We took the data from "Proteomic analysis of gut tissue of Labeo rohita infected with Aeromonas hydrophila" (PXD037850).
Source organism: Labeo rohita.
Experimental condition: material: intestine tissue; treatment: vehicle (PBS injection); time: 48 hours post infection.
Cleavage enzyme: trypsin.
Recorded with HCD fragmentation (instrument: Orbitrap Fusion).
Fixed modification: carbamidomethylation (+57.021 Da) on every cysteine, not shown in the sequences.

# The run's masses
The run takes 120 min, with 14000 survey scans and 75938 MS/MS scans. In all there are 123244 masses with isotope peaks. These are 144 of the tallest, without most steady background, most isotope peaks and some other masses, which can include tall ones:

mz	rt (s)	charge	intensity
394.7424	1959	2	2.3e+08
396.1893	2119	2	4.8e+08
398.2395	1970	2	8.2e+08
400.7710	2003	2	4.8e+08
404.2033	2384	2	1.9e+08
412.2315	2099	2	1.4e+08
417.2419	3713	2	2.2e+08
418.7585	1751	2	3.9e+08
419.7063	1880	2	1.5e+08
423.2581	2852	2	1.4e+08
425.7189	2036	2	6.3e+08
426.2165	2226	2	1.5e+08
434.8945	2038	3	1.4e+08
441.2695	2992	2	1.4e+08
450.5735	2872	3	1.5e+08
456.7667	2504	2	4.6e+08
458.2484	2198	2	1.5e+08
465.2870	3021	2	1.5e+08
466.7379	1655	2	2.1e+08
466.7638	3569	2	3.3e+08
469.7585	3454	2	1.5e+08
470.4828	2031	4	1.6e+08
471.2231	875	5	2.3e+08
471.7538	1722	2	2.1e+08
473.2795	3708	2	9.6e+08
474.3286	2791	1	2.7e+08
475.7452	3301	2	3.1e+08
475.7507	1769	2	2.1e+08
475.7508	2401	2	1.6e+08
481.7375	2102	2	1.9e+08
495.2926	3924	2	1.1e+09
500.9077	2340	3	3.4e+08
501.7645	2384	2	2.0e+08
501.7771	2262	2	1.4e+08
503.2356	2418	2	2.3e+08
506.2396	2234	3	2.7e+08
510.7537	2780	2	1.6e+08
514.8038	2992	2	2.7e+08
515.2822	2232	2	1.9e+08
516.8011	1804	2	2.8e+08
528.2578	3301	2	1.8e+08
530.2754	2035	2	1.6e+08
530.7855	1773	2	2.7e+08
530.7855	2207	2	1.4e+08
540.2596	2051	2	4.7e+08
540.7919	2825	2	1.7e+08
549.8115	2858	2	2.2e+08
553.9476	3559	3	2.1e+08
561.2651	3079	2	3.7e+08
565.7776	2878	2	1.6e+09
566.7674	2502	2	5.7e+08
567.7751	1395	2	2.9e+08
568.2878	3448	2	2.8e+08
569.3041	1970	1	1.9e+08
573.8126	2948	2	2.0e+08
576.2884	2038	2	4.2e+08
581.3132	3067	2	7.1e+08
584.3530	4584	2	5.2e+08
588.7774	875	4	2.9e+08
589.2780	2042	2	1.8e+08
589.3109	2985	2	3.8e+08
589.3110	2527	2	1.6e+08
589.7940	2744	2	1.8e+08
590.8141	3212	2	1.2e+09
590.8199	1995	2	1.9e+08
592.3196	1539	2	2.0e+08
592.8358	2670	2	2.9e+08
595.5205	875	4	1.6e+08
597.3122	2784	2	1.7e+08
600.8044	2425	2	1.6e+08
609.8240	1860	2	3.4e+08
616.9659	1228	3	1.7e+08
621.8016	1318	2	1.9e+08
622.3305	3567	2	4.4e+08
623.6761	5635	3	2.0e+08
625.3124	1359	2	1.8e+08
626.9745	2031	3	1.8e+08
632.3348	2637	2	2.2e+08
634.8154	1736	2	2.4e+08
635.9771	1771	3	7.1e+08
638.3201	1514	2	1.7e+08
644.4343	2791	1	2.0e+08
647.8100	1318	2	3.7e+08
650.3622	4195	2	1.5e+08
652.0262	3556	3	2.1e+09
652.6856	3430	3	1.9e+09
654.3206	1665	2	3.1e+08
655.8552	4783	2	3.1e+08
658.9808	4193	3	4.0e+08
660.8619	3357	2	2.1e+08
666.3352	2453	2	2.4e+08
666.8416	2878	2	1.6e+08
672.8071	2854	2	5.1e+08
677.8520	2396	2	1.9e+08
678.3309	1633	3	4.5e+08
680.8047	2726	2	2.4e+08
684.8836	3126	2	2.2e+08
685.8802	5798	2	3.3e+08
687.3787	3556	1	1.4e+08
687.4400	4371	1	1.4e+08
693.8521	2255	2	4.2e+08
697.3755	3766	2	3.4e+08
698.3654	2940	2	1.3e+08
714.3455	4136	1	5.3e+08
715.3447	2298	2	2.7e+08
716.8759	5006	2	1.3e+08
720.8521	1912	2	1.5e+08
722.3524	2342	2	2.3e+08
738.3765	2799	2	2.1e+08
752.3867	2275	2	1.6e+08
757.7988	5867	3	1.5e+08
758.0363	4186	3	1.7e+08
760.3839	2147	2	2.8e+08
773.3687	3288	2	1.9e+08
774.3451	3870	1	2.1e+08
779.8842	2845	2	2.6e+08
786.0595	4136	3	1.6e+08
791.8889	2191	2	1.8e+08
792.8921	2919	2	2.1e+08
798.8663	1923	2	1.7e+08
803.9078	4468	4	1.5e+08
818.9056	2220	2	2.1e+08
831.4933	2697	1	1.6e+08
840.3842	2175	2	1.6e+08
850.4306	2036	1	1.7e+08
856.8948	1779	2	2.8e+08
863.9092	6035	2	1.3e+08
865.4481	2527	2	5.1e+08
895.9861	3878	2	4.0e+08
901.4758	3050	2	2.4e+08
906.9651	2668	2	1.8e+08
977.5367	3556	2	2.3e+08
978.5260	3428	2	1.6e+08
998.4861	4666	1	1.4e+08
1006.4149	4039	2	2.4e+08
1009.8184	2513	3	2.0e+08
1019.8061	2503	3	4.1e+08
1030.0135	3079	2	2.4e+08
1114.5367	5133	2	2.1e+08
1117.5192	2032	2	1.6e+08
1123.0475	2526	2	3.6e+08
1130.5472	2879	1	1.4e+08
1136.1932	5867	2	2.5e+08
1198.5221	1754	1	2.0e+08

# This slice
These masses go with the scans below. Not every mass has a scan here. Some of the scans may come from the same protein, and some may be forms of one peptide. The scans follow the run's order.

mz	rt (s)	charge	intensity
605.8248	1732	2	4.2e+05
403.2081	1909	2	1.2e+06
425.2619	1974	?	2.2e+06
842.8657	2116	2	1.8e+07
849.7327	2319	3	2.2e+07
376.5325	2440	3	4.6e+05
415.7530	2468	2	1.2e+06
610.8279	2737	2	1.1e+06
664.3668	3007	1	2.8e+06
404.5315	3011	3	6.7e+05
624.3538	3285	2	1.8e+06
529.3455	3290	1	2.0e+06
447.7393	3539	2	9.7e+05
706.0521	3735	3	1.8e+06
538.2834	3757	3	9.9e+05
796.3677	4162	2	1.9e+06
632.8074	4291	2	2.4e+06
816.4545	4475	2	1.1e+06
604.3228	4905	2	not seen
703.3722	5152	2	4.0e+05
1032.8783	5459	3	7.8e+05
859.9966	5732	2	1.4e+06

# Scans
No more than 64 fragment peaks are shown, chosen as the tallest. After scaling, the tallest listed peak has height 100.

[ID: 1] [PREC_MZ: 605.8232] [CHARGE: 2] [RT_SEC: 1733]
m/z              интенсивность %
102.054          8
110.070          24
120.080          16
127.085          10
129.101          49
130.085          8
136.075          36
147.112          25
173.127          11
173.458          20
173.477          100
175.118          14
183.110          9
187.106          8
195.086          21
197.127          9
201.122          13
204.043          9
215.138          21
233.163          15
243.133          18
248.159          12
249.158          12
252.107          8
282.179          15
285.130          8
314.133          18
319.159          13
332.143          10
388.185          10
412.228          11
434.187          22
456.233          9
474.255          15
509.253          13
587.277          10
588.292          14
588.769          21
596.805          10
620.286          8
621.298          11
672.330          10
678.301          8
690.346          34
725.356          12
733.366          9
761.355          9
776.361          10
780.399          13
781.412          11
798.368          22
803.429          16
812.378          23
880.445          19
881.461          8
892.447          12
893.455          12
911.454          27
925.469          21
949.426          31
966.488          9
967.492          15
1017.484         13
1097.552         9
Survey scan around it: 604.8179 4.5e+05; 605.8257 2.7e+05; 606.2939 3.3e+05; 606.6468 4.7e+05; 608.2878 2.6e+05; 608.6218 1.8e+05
Putative peptide: LSVLQEEHQK
Assignment confidence: 0.90
Protein: Sarcolemmal membrane-associated-like isoform X1 (ROHU_022963, A0A498N487)
Fragment matches:
mz,ion
147.112,y1+
412.228,y3+
798.368,y6+
911.454,y7+
456.233,y7++
1097.552,y9+
201.122,b2+
129.101,y1-H2O+
130.085,y1-NH3+
183.110,b2-H2O+
282.179,b3-H2O+
781.412,b7-H2O+
173.127,a2+
102.054,Imm-E
110.070,Imm-H

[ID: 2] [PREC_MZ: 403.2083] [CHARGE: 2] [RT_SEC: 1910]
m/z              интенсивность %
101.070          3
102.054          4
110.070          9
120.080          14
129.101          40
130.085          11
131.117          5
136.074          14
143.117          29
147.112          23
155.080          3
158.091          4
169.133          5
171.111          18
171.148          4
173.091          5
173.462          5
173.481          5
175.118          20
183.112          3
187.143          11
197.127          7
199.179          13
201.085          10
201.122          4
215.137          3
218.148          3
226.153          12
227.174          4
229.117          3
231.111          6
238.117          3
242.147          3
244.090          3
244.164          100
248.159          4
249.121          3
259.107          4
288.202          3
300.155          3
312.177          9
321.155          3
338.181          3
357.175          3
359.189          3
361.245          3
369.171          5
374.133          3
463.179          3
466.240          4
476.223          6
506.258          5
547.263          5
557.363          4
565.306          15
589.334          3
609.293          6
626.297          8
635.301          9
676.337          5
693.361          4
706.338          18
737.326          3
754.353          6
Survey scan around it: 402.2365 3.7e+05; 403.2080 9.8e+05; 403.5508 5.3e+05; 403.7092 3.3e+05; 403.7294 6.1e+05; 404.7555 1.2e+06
Putative peptide: VAEFDPK
Assignment confidence: 0.99
Protein: Sulfide:quinone oxidoreductase, mitochondrial (ROHU_019882, A0A498N7K8)
Fragment matches:
mz,ion
147.112,y1+
244.164,y2+
359.189,y3+
506.258,y4+
635.301,y5+
706.338,y6+
171.111,b2+
300.155,b3+
129.101,y1-H2O+
130.085,y1-NH3+
226.153,y2-H2O+
143.117,a2+
173.091,int(AE-CO)
201.085,int(AE)
463.179,int(AEFD)
102.054,Imm-E
120.080,Imm-F

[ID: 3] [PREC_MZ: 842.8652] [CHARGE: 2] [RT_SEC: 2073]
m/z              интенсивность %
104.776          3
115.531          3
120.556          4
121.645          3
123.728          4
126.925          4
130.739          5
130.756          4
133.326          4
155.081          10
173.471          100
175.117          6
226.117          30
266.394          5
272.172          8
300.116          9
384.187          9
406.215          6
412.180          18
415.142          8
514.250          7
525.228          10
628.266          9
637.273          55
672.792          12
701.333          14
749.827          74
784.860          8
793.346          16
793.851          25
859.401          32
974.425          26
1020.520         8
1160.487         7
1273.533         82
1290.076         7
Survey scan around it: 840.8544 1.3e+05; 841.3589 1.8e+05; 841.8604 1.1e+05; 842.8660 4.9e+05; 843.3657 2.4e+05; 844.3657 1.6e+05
Putative peptide: unidentified

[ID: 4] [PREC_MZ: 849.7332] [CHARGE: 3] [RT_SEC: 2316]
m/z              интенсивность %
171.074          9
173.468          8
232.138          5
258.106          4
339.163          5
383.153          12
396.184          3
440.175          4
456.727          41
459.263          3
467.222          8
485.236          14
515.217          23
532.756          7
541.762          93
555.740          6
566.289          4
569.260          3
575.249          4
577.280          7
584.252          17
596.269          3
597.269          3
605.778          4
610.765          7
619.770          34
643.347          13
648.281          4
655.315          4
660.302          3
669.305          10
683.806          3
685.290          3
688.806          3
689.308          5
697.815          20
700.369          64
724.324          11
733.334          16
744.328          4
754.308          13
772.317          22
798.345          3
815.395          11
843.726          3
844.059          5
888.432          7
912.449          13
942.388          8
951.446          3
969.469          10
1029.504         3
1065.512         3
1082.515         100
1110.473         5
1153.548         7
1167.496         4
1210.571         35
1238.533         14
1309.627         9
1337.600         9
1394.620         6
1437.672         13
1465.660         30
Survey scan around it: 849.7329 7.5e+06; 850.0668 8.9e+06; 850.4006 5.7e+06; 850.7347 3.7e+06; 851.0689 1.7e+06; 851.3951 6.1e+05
Putative peptide: no confident match

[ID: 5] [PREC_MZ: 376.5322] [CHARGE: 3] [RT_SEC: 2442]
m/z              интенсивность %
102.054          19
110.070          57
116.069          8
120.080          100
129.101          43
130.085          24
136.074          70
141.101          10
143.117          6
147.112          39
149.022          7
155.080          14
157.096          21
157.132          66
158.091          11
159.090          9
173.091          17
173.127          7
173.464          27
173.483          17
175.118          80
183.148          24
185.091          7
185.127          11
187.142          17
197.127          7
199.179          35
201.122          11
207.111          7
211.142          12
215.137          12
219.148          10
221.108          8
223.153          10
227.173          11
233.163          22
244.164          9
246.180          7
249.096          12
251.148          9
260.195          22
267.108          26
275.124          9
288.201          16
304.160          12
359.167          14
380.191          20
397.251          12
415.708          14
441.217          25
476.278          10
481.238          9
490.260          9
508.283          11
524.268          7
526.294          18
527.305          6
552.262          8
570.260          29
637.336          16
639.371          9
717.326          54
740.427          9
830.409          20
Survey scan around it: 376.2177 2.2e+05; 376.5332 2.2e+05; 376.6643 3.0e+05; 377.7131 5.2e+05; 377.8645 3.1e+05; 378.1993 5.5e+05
Putative peptide: SPLLFEHER
Assignment confidence: 0.99
Protein: Unconventional myosin-Id (ROHU_031326, A0A498LMR6)
Fragment matches:
mz,ion
175.118,y1+
304.160,y2+
441.217,y3+
570.260,y4+
717.326,y5+
359.167,y5++
830.409,y6+
415.708,y6++
185.091,b2+
158.091,y1-NH3+
157.096,a2+
102.054,Imm-E
110.070,Imm-H
120.080,Imm-F

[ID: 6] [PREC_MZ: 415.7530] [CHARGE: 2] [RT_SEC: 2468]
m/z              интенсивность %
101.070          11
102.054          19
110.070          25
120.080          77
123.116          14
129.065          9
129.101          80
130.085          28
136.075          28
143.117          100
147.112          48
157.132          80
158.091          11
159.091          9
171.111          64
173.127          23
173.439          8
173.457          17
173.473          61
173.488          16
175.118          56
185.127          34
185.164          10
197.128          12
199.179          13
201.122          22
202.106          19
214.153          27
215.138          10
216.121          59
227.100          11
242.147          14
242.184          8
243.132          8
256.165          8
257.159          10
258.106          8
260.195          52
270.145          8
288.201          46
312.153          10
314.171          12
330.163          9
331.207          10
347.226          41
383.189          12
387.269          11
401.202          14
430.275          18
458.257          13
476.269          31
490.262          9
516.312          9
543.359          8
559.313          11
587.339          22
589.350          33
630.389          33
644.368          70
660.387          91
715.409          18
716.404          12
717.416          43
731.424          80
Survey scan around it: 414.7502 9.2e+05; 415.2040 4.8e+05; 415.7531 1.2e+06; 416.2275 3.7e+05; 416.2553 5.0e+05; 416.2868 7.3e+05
Putative peptide: VAALESLK
Assignment confidence: 0.99
Protein: Unconventional myosin-Id (ROHU_031326, A0A498LMR6)
Fragment matches:
mz,ion
147.112,y1+
260.195,y2+
347.226,y3+
476.269,y4+
589.350,y5+
660.387,y6+
731.424,y7+
171.111,b2+
242.147,b3+
129.101,y1-H2O+
130.085,y1-NH3+
242.184,y2-H2O+
458.257,y4-H2O+
143.117,a2+
214.153,a3+
256.165,int(AAL)
312.153,int(LES-H2O)
314.171,int(ALE)
330.163,int(LES)
401.202,int(ALES)
102.054,Imm-E
Likely interfering peptide: ISSLVVGR [z=2] - y1+ 175.118, b2+ 201.122, y3+ 331.207, y4+ 430.275, y5+ 543.359, y6+ 630.389, y7+ 717.416

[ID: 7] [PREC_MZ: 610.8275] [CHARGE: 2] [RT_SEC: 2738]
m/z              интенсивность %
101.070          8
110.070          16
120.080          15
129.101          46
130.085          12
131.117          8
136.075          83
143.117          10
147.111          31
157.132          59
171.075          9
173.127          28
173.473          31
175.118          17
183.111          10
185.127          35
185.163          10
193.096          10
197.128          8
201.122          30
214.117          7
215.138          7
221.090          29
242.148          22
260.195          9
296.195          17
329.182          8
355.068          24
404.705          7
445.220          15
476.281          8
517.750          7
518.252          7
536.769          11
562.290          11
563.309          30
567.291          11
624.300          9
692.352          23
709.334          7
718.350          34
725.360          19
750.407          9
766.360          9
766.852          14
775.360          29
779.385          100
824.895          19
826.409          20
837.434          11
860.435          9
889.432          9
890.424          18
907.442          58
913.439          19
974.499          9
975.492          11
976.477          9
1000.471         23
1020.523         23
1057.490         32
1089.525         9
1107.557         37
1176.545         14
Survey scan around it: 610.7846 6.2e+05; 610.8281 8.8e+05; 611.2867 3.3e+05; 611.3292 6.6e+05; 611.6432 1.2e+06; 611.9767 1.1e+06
Putative peptide: ISLQSESSTLR
Assignment confidence: 0.99
Protein: Sarcolemmal membrane-associated-like isoform X1 (ROHU_022963, A0A498N487)
Fragment matches:
mz,ion
175.118,y1+
476.281,y4+
563.309,y5+
692.352,y6+
779.385,y7+
907.442,y8+
1020.523,y9+
1107.557,y10+
201.122,b2+
889.432,y8-H2O+
890.424,y8-NH3+
445.220,y8-H2O++
183.111,b2-H2O+
296.195,b3-H2O+
173.127,a2+
329.182,int(SLQ)
101.070,Imm-Q

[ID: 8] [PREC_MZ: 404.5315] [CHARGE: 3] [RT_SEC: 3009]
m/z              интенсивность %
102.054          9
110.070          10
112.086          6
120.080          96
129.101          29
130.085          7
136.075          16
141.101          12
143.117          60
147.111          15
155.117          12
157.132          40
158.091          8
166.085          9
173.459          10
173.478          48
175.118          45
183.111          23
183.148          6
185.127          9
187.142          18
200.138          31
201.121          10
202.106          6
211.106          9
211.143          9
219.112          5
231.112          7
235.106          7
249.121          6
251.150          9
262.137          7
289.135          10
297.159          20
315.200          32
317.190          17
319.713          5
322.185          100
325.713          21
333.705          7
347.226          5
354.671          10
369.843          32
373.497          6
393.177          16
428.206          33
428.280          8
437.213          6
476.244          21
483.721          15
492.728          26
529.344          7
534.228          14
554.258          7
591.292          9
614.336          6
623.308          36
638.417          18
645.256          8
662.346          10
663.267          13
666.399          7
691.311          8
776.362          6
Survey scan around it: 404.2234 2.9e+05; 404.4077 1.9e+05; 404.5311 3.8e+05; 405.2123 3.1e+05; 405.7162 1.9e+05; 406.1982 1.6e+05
Putative peptide: NLEFDRDFR
Assignment confidence: 0.99
Protein: Unconventional myosin-Id (ROHU_031326, A0A498LMR6)
Fragment matches:
mz,ion
175.118,y1+
322.185,y2+
437.213,y3+
219.112,y3++
297.159,y4++
354.671,y5++
428.206,y6++
492.728,y7++
158.091,y1-NH3+
691.311,y5-NH3+
483.721,y7-H2O++
211.106,b2-NH3+
200.138,a2+
534.228,int(FDRD)
102.054,Imm-E
112.086,Imm-R-NH3
120.080,Imm-F

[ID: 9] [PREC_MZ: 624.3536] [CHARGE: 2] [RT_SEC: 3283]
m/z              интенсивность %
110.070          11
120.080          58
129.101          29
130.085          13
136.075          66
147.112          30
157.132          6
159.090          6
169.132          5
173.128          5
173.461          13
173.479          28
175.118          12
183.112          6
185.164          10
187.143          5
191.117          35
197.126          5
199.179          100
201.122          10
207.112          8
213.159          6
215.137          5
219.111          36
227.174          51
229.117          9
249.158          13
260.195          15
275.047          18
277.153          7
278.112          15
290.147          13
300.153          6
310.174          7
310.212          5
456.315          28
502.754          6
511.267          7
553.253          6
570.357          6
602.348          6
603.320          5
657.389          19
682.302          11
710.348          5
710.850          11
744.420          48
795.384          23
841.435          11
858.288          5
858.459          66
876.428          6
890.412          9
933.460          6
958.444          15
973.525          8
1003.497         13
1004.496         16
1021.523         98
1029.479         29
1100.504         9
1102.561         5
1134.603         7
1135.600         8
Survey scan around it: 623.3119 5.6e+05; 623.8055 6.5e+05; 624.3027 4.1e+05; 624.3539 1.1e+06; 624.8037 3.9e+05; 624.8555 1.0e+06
Putative peptide: LLYNSSNPVLK
Assignment confidence: 0.99
Protein: Unconventional myosin-Id (ROHU_031326, A0A498LMR6)
Fragment matches:
mz,ion
147.112,y1+
260.195,y2+
456.315,y4+
570.357,y5+
657.389,y6+
744.420,y7+
858.459,y8+
1021.523,y9+
511.267,y9++
1134.603,y10+
227.174,b2+
129.101,y1-H2O+
130.085,y1-NH3+
841.435,y8-NH3+
1004.496,y9-NH3+
502.754,y9-NH3++
199.179,a2+
169.132,int(PV-CO)
185.164,int(VL-CO)
197.126,int(PV)
213.159,int(VL)
249.158,int(LY-CO)
277.153,int(LY)
278.112,int(YN)
310.212,int(PVL)
136.075,Imm-Y
1135.600,y10+ iso1
Likely interfering peptide: FAAYLENEYK [z=2] - b2+ 219.111, b3+ 290.147, y2+ 310.174, y5+ 682.302, y6+ 795.384, y7+ 958.444, y8+ 1029.479

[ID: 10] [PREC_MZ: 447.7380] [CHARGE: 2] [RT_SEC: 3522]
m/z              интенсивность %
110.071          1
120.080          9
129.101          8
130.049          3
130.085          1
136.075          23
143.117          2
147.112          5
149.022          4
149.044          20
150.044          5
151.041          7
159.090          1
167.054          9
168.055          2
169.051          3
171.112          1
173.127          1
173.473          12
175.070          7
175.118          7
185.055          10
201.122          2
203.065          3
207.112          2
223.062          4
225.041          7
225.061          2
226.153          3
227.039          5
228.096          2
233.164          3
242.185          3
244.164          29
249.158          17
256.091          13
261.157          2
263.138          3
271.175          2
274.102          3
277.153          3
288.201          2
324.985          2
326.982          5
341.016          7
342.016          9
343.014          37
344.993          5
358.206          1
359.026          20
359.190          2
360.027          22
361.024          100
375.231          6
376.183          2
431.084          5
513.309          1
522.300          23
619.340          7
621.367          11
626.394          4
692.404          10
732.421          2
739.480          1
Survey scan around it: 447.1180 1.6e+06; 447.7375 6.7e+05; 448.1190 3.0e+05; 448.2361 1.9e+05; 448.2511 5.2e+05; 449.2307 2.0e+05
Putative peptide: DSAVFSLR
Assignment confidence: 0.99
Protein: Sarcolemmal membrane-associated-like isoform X1 (ROHU_022963, A0A498N487)
Fragment matches:
mz,ion
175.118,y1+
288.201,y2+
375.231,y3+
522.300,y4+
621.367,y5+
692.404,y6+
203.065,b2+
274.102,b3+
271.175,y2-NH3+
358.206,y3-NH3+
185.055,b2-H2O+
256.091,b3-H2O+
175.070,a2+
120.080,Imm-F

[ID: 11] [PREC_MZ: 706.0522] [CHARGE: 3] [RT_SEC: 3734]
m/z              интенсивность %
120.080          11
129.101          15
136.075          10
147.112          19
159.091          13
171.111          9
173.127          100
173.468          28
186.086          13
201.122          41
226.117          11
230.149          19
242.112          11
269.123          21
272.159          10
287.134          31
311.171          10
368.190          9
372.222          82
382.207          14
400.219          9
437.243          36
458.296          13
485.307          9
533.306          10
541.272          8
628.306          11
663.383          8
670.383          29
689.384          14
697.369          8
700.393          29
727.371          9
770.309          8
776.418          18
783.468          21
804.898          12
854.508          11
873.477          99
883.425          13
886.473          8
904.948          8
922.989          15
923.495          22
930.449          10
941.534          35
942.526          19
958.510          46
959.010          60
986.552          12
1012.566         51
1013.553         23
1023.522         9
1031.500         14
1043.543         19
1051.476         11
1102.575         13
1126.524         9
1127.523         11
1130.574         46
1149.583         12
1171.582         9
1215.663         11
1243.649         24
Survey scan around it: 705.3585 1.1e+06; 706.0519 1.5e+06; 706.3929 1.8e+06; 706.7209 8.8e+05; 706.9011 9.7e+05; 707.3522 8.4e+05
Putative peptide: SIASSGRPTSSVIPSGVTWVK
Assignment confidence: 0.90
Protein: Sulfide:quinone oxidoreductase, mitochondrial (ROHU_019882, A0A498N7K8)
Fragment matches:
mz,ion
147.112,y1+
533.306,y4+
689.384,y6+
776.418,y7+
873.477,y8+
437.243,y8++
986.552,y9+
922.989,y18++
958.510,y19++
201.122,b2+
272.159,b3+
1031.500,b11+
1130.574,b12+
1243.649,b13+
129.101,y1-H2O+
173.127,a2+
1102.575,a12+
1215.663,a13+
242.112,int(PSG)
628.306,int(PSGVTW)
159.091,Imm-W
923.495,y18++ iso1
959.010,y19++ iso1
Likely interfering peptide: ANTIASALGQIPQK [z=2] - b2+ 186.086, b3+ 287.134, y3+ 372.222, b4+ 400.219, y4+ 485.307, y6+ 670.383, y7+ 783.468, y8+ 854.508, y9+ 941.534, y10+ 1012.566

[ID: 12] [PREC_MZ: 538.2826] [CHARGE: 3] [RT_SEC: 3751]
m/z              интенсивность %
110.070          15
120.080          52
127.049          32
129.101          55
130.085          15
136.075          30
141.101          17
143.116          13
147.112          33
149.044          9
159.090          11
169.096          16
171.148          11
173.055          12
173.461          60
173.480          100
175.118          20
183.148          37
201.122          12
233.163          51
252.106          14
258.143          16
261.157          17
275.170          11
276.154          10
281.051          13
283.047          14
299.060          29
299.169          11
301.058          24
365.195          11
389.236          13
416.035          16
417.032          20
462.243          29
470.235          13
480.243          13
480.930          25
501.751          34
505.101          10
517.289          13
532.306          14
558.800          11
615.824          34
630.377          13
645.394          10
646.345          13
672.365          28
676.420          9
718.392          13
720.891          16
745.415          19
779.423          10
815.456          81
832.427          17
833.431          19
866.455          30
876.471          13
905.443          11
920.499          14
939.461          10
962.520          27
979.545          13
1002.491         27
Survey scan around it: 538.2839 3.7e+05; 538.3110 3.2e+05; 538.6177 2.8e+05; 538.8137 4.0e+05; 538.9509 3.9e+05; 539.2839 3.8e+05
Putative peptide: GDPIGGHISNYLLEK
Assignment confidence: 0.99
Protein: Unconventional myosin-Id (ROHU_031326, A0A498LMR6)
Fragment matches:
mz,ion
147.112,y1+
276.154,y2+
389.236,y3+
779.423,y6+
866.455,y7+
979.545,y8+
558.800,y9++
615.824,y11++
672.365,y12++
720.891,y13++
480.930,y13+++
173.055,b2+
129.101,y1-H2O+
130.085,y1-NH3+
258.143,y2-H2O+
962.520,y8-NH3+
252.106,int(GGH)
462.243,int(PIGGH)
110.070,Imm-H
136.075,Imm-Y

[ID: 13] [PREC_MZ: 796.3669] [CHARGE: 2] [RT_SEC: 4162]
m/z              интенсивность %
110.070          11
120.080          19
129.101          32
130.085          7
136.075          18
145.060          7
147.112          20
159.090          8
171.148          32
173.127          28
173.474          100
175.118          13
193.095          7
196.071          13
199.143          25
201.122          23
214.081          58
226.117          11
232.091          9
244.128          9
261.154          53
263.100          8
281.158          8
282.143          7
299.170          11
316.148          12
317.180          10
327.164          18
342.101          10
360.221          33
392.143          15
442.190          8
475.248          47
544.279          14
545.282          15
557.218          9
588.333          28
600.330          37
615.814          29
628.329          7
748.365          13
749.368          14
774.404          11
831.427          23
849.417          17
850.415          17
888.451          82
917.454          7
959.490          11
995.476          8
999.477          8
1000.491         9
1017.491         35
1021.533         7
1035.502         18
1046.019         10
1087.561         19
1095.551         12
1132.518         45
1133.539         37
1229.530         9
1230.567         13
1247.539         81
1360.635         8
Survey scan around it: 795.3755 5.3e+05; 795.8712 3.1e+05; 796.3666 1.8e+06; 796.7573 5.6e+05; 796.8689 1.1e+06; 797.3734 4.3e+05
Putative peptide: GSSLDDEGGWLDVNK
Assignment confidence: 0.99
Protein: Sulfide:quinone oxidoreductase, mitochondrial (ROHU_019882, A0A498N7K8)
Fragment matches:
mz,ion
147.112,y1+
261.154,y2+
360.221,y3+
475.248,y4+
588.333,y5+
774.404,y6+
831.427,y7+
888.451,y8+
1017.491,y9+
1132.518,y10+
1247.539,y11+
1360.635,y12+
145.060,b2+
232.091,b3+
129.101,y1-H2O+
130.085,y1-NH3+
244.128,y2-NH3+
999.477,y9-H2O+
1229.530,y11-H2O+
214.081,b3-H2O+
327.164,b4-H2O+
442.190,b5-H2O+
557.218,b6-H2O+
173.127,int(SL-CO)
201.122,int(SL)
316.148,int(SLD)
159.090,Imm-W

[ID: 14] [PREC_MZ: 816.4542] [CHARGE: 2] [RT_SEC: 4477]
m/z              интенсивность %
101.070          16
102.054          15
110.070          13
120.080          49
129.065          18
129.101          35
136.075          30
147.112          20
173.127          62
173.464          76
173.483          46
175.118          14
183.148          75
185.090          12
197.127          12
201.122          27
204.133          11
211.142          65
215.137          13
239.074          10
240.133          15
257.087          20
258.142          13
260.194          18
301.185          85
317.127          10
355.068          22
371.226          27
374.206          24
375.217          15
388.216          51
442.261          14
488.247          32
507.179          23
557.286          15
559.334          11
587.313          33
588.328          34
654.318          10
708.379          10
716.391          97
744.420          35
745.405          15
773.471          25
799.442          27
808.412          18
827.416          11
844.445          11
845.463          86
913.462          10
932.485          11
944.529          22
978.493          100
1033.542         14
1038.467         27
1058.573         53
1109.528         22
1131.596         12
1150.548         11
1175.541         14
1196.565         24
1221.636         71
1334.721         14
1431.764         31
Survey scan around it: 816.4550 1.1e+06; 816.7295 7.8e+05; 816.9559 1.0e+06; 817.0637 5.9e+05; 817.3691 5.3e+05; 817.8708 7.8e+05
Putative peptide: SIPLYNVTGVSISPGK
Assignment confidence: 0.99
Protein: Unconventional myosin-Id (ROHU_031326, A0A498LMR6)
Fragment matches:
mz,ion
147.112,y1+
204.133,y2+
301.185,y3+
388.216,y4+
588.328,y6+
744.420,y8+
845.463,y9+
944.529,y10+
1058.573,y11+
1221.636,y12+
1334.721,y13+
1431.764,y14+
716.391,y14++
201.122,b2+
1131.596,b11+
129.101,y1-H2O+
173.127,a2+
240.133,int(VTG-H2O)
258.142,int(VTG)
374.206,int(PLY)
488.247,int(PLYN)
587.313,int(PLYNV)
136.075,Imm-Y

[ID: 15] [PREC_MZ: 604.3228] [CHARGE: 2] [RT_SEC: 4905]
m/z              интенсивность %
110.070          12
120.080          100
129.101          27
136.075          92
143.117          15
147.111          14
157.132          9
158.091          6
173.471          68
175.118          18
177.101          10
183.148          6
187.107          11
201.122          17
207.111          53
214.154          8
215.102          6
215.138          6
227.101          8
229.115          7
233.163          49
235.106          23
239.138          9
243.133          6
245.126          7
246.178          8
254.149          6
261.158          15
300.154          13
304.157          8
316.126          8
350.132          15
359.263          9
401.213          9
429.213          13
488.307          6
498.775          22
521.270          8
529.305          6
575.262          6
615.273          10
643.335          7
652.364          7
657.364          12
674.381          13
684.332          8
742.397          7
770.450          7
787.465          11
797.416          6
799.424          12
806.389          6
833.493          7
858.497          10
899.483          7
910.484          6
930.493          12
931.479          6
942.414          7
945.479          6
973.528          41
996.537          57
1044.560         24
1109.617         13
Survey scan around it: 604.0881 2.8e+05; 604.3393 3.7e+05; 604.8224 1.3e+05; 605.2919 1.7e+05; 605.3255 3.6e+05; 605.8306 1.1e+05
Putative peptide: YADALWEIVK
Assignment confidence: 0.99
Protein: Sulfide:quinone oxidoreductase, mitochondrial (ROHU_019882, A0A498N7K8)
Fragment matches:
mz,ion
147.111,y1+
246.178,y2+
359.263,y3+
488.307,y4+
674.381,y5+
787.465,y6+
858.497,y7+
973.528,y8+
1044.560,y9+
235.106,b2+
350.132,b3+
129.101,y1-H2O+
207.111,a2+
300.154,int(DAL)
429.213,int(LWE)
136.075,Imm-Y

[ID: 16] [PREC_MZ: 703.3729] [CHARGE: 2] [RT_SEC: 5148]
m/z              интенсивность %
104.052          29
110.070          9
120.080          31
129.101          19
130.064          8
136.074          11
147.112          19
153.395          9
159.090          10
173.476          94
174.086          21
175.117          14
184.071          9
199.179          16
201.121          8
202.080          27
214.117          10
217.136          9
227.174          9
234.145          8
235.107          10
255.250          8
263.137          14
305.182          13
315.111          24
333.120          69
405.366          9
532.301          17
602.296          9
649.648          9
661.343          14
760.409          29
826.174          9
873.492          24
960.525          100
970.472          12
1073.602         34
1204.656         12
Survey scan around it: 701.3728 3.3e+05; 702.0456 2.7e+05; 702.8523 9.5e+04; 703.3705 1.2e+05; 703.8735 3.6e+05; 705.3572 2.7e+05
Putative peptide: NSMISLVENLASK
Assignment confidence: 0.99
Protein: Unconventional myosin-Id (ROHU_031326, A0A498LMR6)
Fragment matches:
mz,ion
147.112,y1+
234.145,y2+
305.182,y3+
532.301,y5+
661.343,y6+
760.409,y7+
873.492,y8+
960.525,y9+
1073.602,y10+
1204.656,y11+
202.080,b2+
333.120,b3+
129.101,y1-H2O+
184.071,b2-H2O+
315.111,b3-H2O+
970.472,b9-H2O+
174.086,a2+
201.121,int(IS)
104.052,Imm-M

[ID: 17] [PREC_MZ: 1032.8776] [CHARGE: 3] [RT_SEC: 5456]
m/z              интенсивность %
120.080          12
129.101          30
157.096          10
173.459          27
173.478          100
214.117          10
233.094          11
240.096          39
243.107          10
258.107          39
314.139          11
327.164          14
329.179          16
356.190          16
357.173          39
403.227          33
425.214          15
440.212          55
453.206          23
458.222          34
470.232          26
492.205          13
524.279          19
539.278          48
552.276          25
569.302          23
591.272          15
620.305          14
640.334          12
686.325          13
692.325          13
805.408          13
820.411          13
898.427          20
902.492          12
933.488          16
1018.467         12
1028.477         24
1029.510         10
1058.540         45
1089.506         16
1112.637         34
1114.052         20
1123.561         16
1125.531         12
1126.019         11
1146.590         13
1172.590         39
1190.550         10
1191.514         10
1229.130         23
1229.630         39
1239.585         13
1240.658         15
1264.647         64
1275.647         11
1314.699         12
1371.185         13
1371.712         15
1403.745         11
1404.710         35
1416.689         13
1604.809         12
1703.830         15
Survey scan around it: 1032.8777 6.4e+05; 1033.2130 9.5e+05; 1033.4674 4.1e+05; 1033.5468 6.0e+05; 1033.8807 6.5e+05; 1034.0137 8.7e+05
Putative peptide: VGAQNVAIVEPSEVHYYQPIWTLVGAGAK
Assignment confidence: 0.90
Protein: Sulfide:quinone oxidoreductase, mitochondrial (ROHU_019882, A0A498N7K8)
Fragment matches:
mz,ion
403.227,y5+
902.492,y9+
1112.637,y11+
1403.745,y13+
1058.540,y19++
1172.590,y21++
1229.130,y22++
1264.647,y23++
1371.185,y25++
157.096,b2+
356.190,b4+
470.232,b5+
569.302,b6+
640.334,b7+
329.179,y4-NH3+
1114.052,y20-H2O++
453.206,b5-NH3+
552.276,b6-NH3+
129.101,a2+
1229.630,y22++ iso1

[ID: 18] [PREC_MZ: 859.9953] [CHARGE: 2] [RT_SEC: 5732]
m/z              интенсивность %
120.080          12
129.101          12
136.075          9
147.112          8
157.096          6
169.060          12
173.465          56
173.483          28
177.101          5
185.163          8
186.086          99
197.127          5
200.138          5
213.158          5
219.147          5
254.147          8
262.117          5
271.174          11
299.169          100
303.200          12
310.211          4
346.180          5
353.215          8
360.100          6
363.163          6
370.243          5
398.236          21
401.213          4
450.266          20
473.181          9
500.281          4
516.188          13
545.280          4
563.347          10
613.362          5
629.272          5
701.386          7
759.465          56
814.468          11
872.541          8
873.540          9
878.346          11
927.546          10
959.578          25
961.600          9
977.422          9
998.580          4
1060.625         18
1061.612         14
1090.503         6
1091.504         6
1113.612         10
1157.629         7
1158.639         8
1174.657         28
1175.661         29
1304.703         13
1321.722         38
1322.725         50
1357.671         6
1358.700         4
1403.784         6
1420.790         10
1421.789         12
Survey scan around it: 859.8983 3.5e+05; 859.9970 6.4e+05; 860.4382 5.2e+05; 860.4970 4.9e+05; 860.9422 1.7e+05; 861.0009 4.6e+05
Putative peptide: ANIVFNTSLPVIFGVK
Assignment confidence: 0.99
Protein: Sulfide:quinone oxidoreductase, mitochondrial (ROHU_019882, A0A498N7K8)
Fragment matches:
mz,ion
147.112,y1+
303.200,y3+
450.266,y4+
563.347,y5+
759.465,y7+
872.541,y8+
959.578,y9+
1060.625,y10+
1174.657,y11+
1321.722,y12+
1420.790,y13+
186.086,b2+
299.169,b3+
398.236,b4+
129.101,y1-H2O+
1157.629,y11-NH3+
1304.703,y12-NH3+
1403.784,y13-NH3+
169.060,b2-NH3+
271.174,a3+
370.243,a4+
157.096,int(GV)
185.163,int(IV-CO)
197.127,int(PV)
213.158,int(IV)
310.211,int(LPV)
613.362,int(PVIFGV)
120.080,Imm-F
873.540,y8+ iso1
1158.639,y11-NH3+ iso1
1175.661,y11+ iso1
1322.725,y12+ iso1
1421.789,y13+ iso1
Likely interfering peptide: GFGTDENAIIELLGNR [z=2] - b3+ 262.117, y3+ 346.180, b4+ 363.163, y6+ 701.386, y7+ 814.468

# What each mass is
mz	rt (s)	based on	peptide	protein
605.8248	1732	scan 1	LSVLQEEHQK	Sarcolemmal membrane-associated-like isoform X1 (A0A498N487)
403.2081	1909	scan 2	VAEFDPK	Sulfide:quinone oxidoreductase, mitochondrial (A0A498N7K8)
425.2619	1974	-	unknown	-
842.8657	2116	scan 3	unknown	-
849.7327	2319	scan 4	unknown	-
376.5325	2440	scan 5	SPLLFEHER	Unconventional myosin-Id (A0A498LMR6)
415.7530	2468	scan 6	VAALESLK	Unconventional myosin-Id (A0A498LMR6)
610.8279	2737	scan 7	ISLQSESSTLR	Sarcolemmal membrane-associated-like isoform X1 (A0A498N487)
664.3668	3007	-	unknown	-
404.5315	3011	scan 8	NLEFDRDFR	Unconventional myosin-Id (A0A498LMR6)
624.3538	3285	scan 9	LLYNSSNPVLK	Unconventional myosin-Id (A0A498LMR6)
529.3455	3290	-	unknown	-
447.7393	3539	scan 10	DSAVFSLR	Sarcolemmal membrane-associated-like isoform X1 (A0A498N487)
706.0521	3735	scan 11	SIASSGRPTSSVIPSGVTWVK	Sulfide:quinone oxidoreductase, mitochondrial (A0A498N7K8)
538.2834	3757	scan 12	GDPIGGHISNYLLEK	Unconventional myosin-Id (A0A498LMR6)
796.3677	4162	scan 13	GSSLDDEGGWLDVNK	Sulfide:quinone oxidoreductase, mitochondrial (A0A498N7K8)
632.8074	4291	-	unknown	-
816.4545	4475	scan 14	SIPLYNVTGVSISPGK	Unconventional myosin-Id (A0A498LMR6)
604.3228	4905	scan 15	YADALWEIVK	Sulfide:quinone oxidoreductase, mitochondrial (A0A498N7K8)
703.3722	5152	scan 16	NSMISLVENLASK	Unconventional myosin-Id (A0A498LMR6)
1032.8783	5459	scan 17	VGAQNVAIVEPSEVHYYQPIWTLVGAGAK	Sulfide:quinone oxidoreductase, mitochondrial (A0A498N7K8)
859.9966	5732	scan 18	ANIVFNTSLPVIFGVK	Sulfide:quinone oxidoreductase, mitochondrial (A0A498N7K8)

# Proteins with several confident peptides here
- Scans 1, 7 and 10: 3 peptides of Sarcolemmal membrane-associated-like isoform X1 (ROHU_022963, A0A498N487). These scans cover residues 102-109, 223-233 and 278-287 of its 376 residues.
- Scans 2, 11, 13, 15, 17 and 18: 6 peptides of Sulfide:quinone oxidoreductase, mitochondrial (ROHU_019882, A0A498N7K8). These scans cover residues 104-153, 156-162, 263-278, 280-289 and 344-358 of its 488 residues.
- Scans 5, 6, 8, 9, 12, 14 and 16: 7 peptides of Unconventional myosin-Id (ROHU_031326, A0A498LMR6). These scans cover residues 174-188, 450-458, 488-498, 524-536, 551-559, 758-765 and 850-865 of its 958 residues.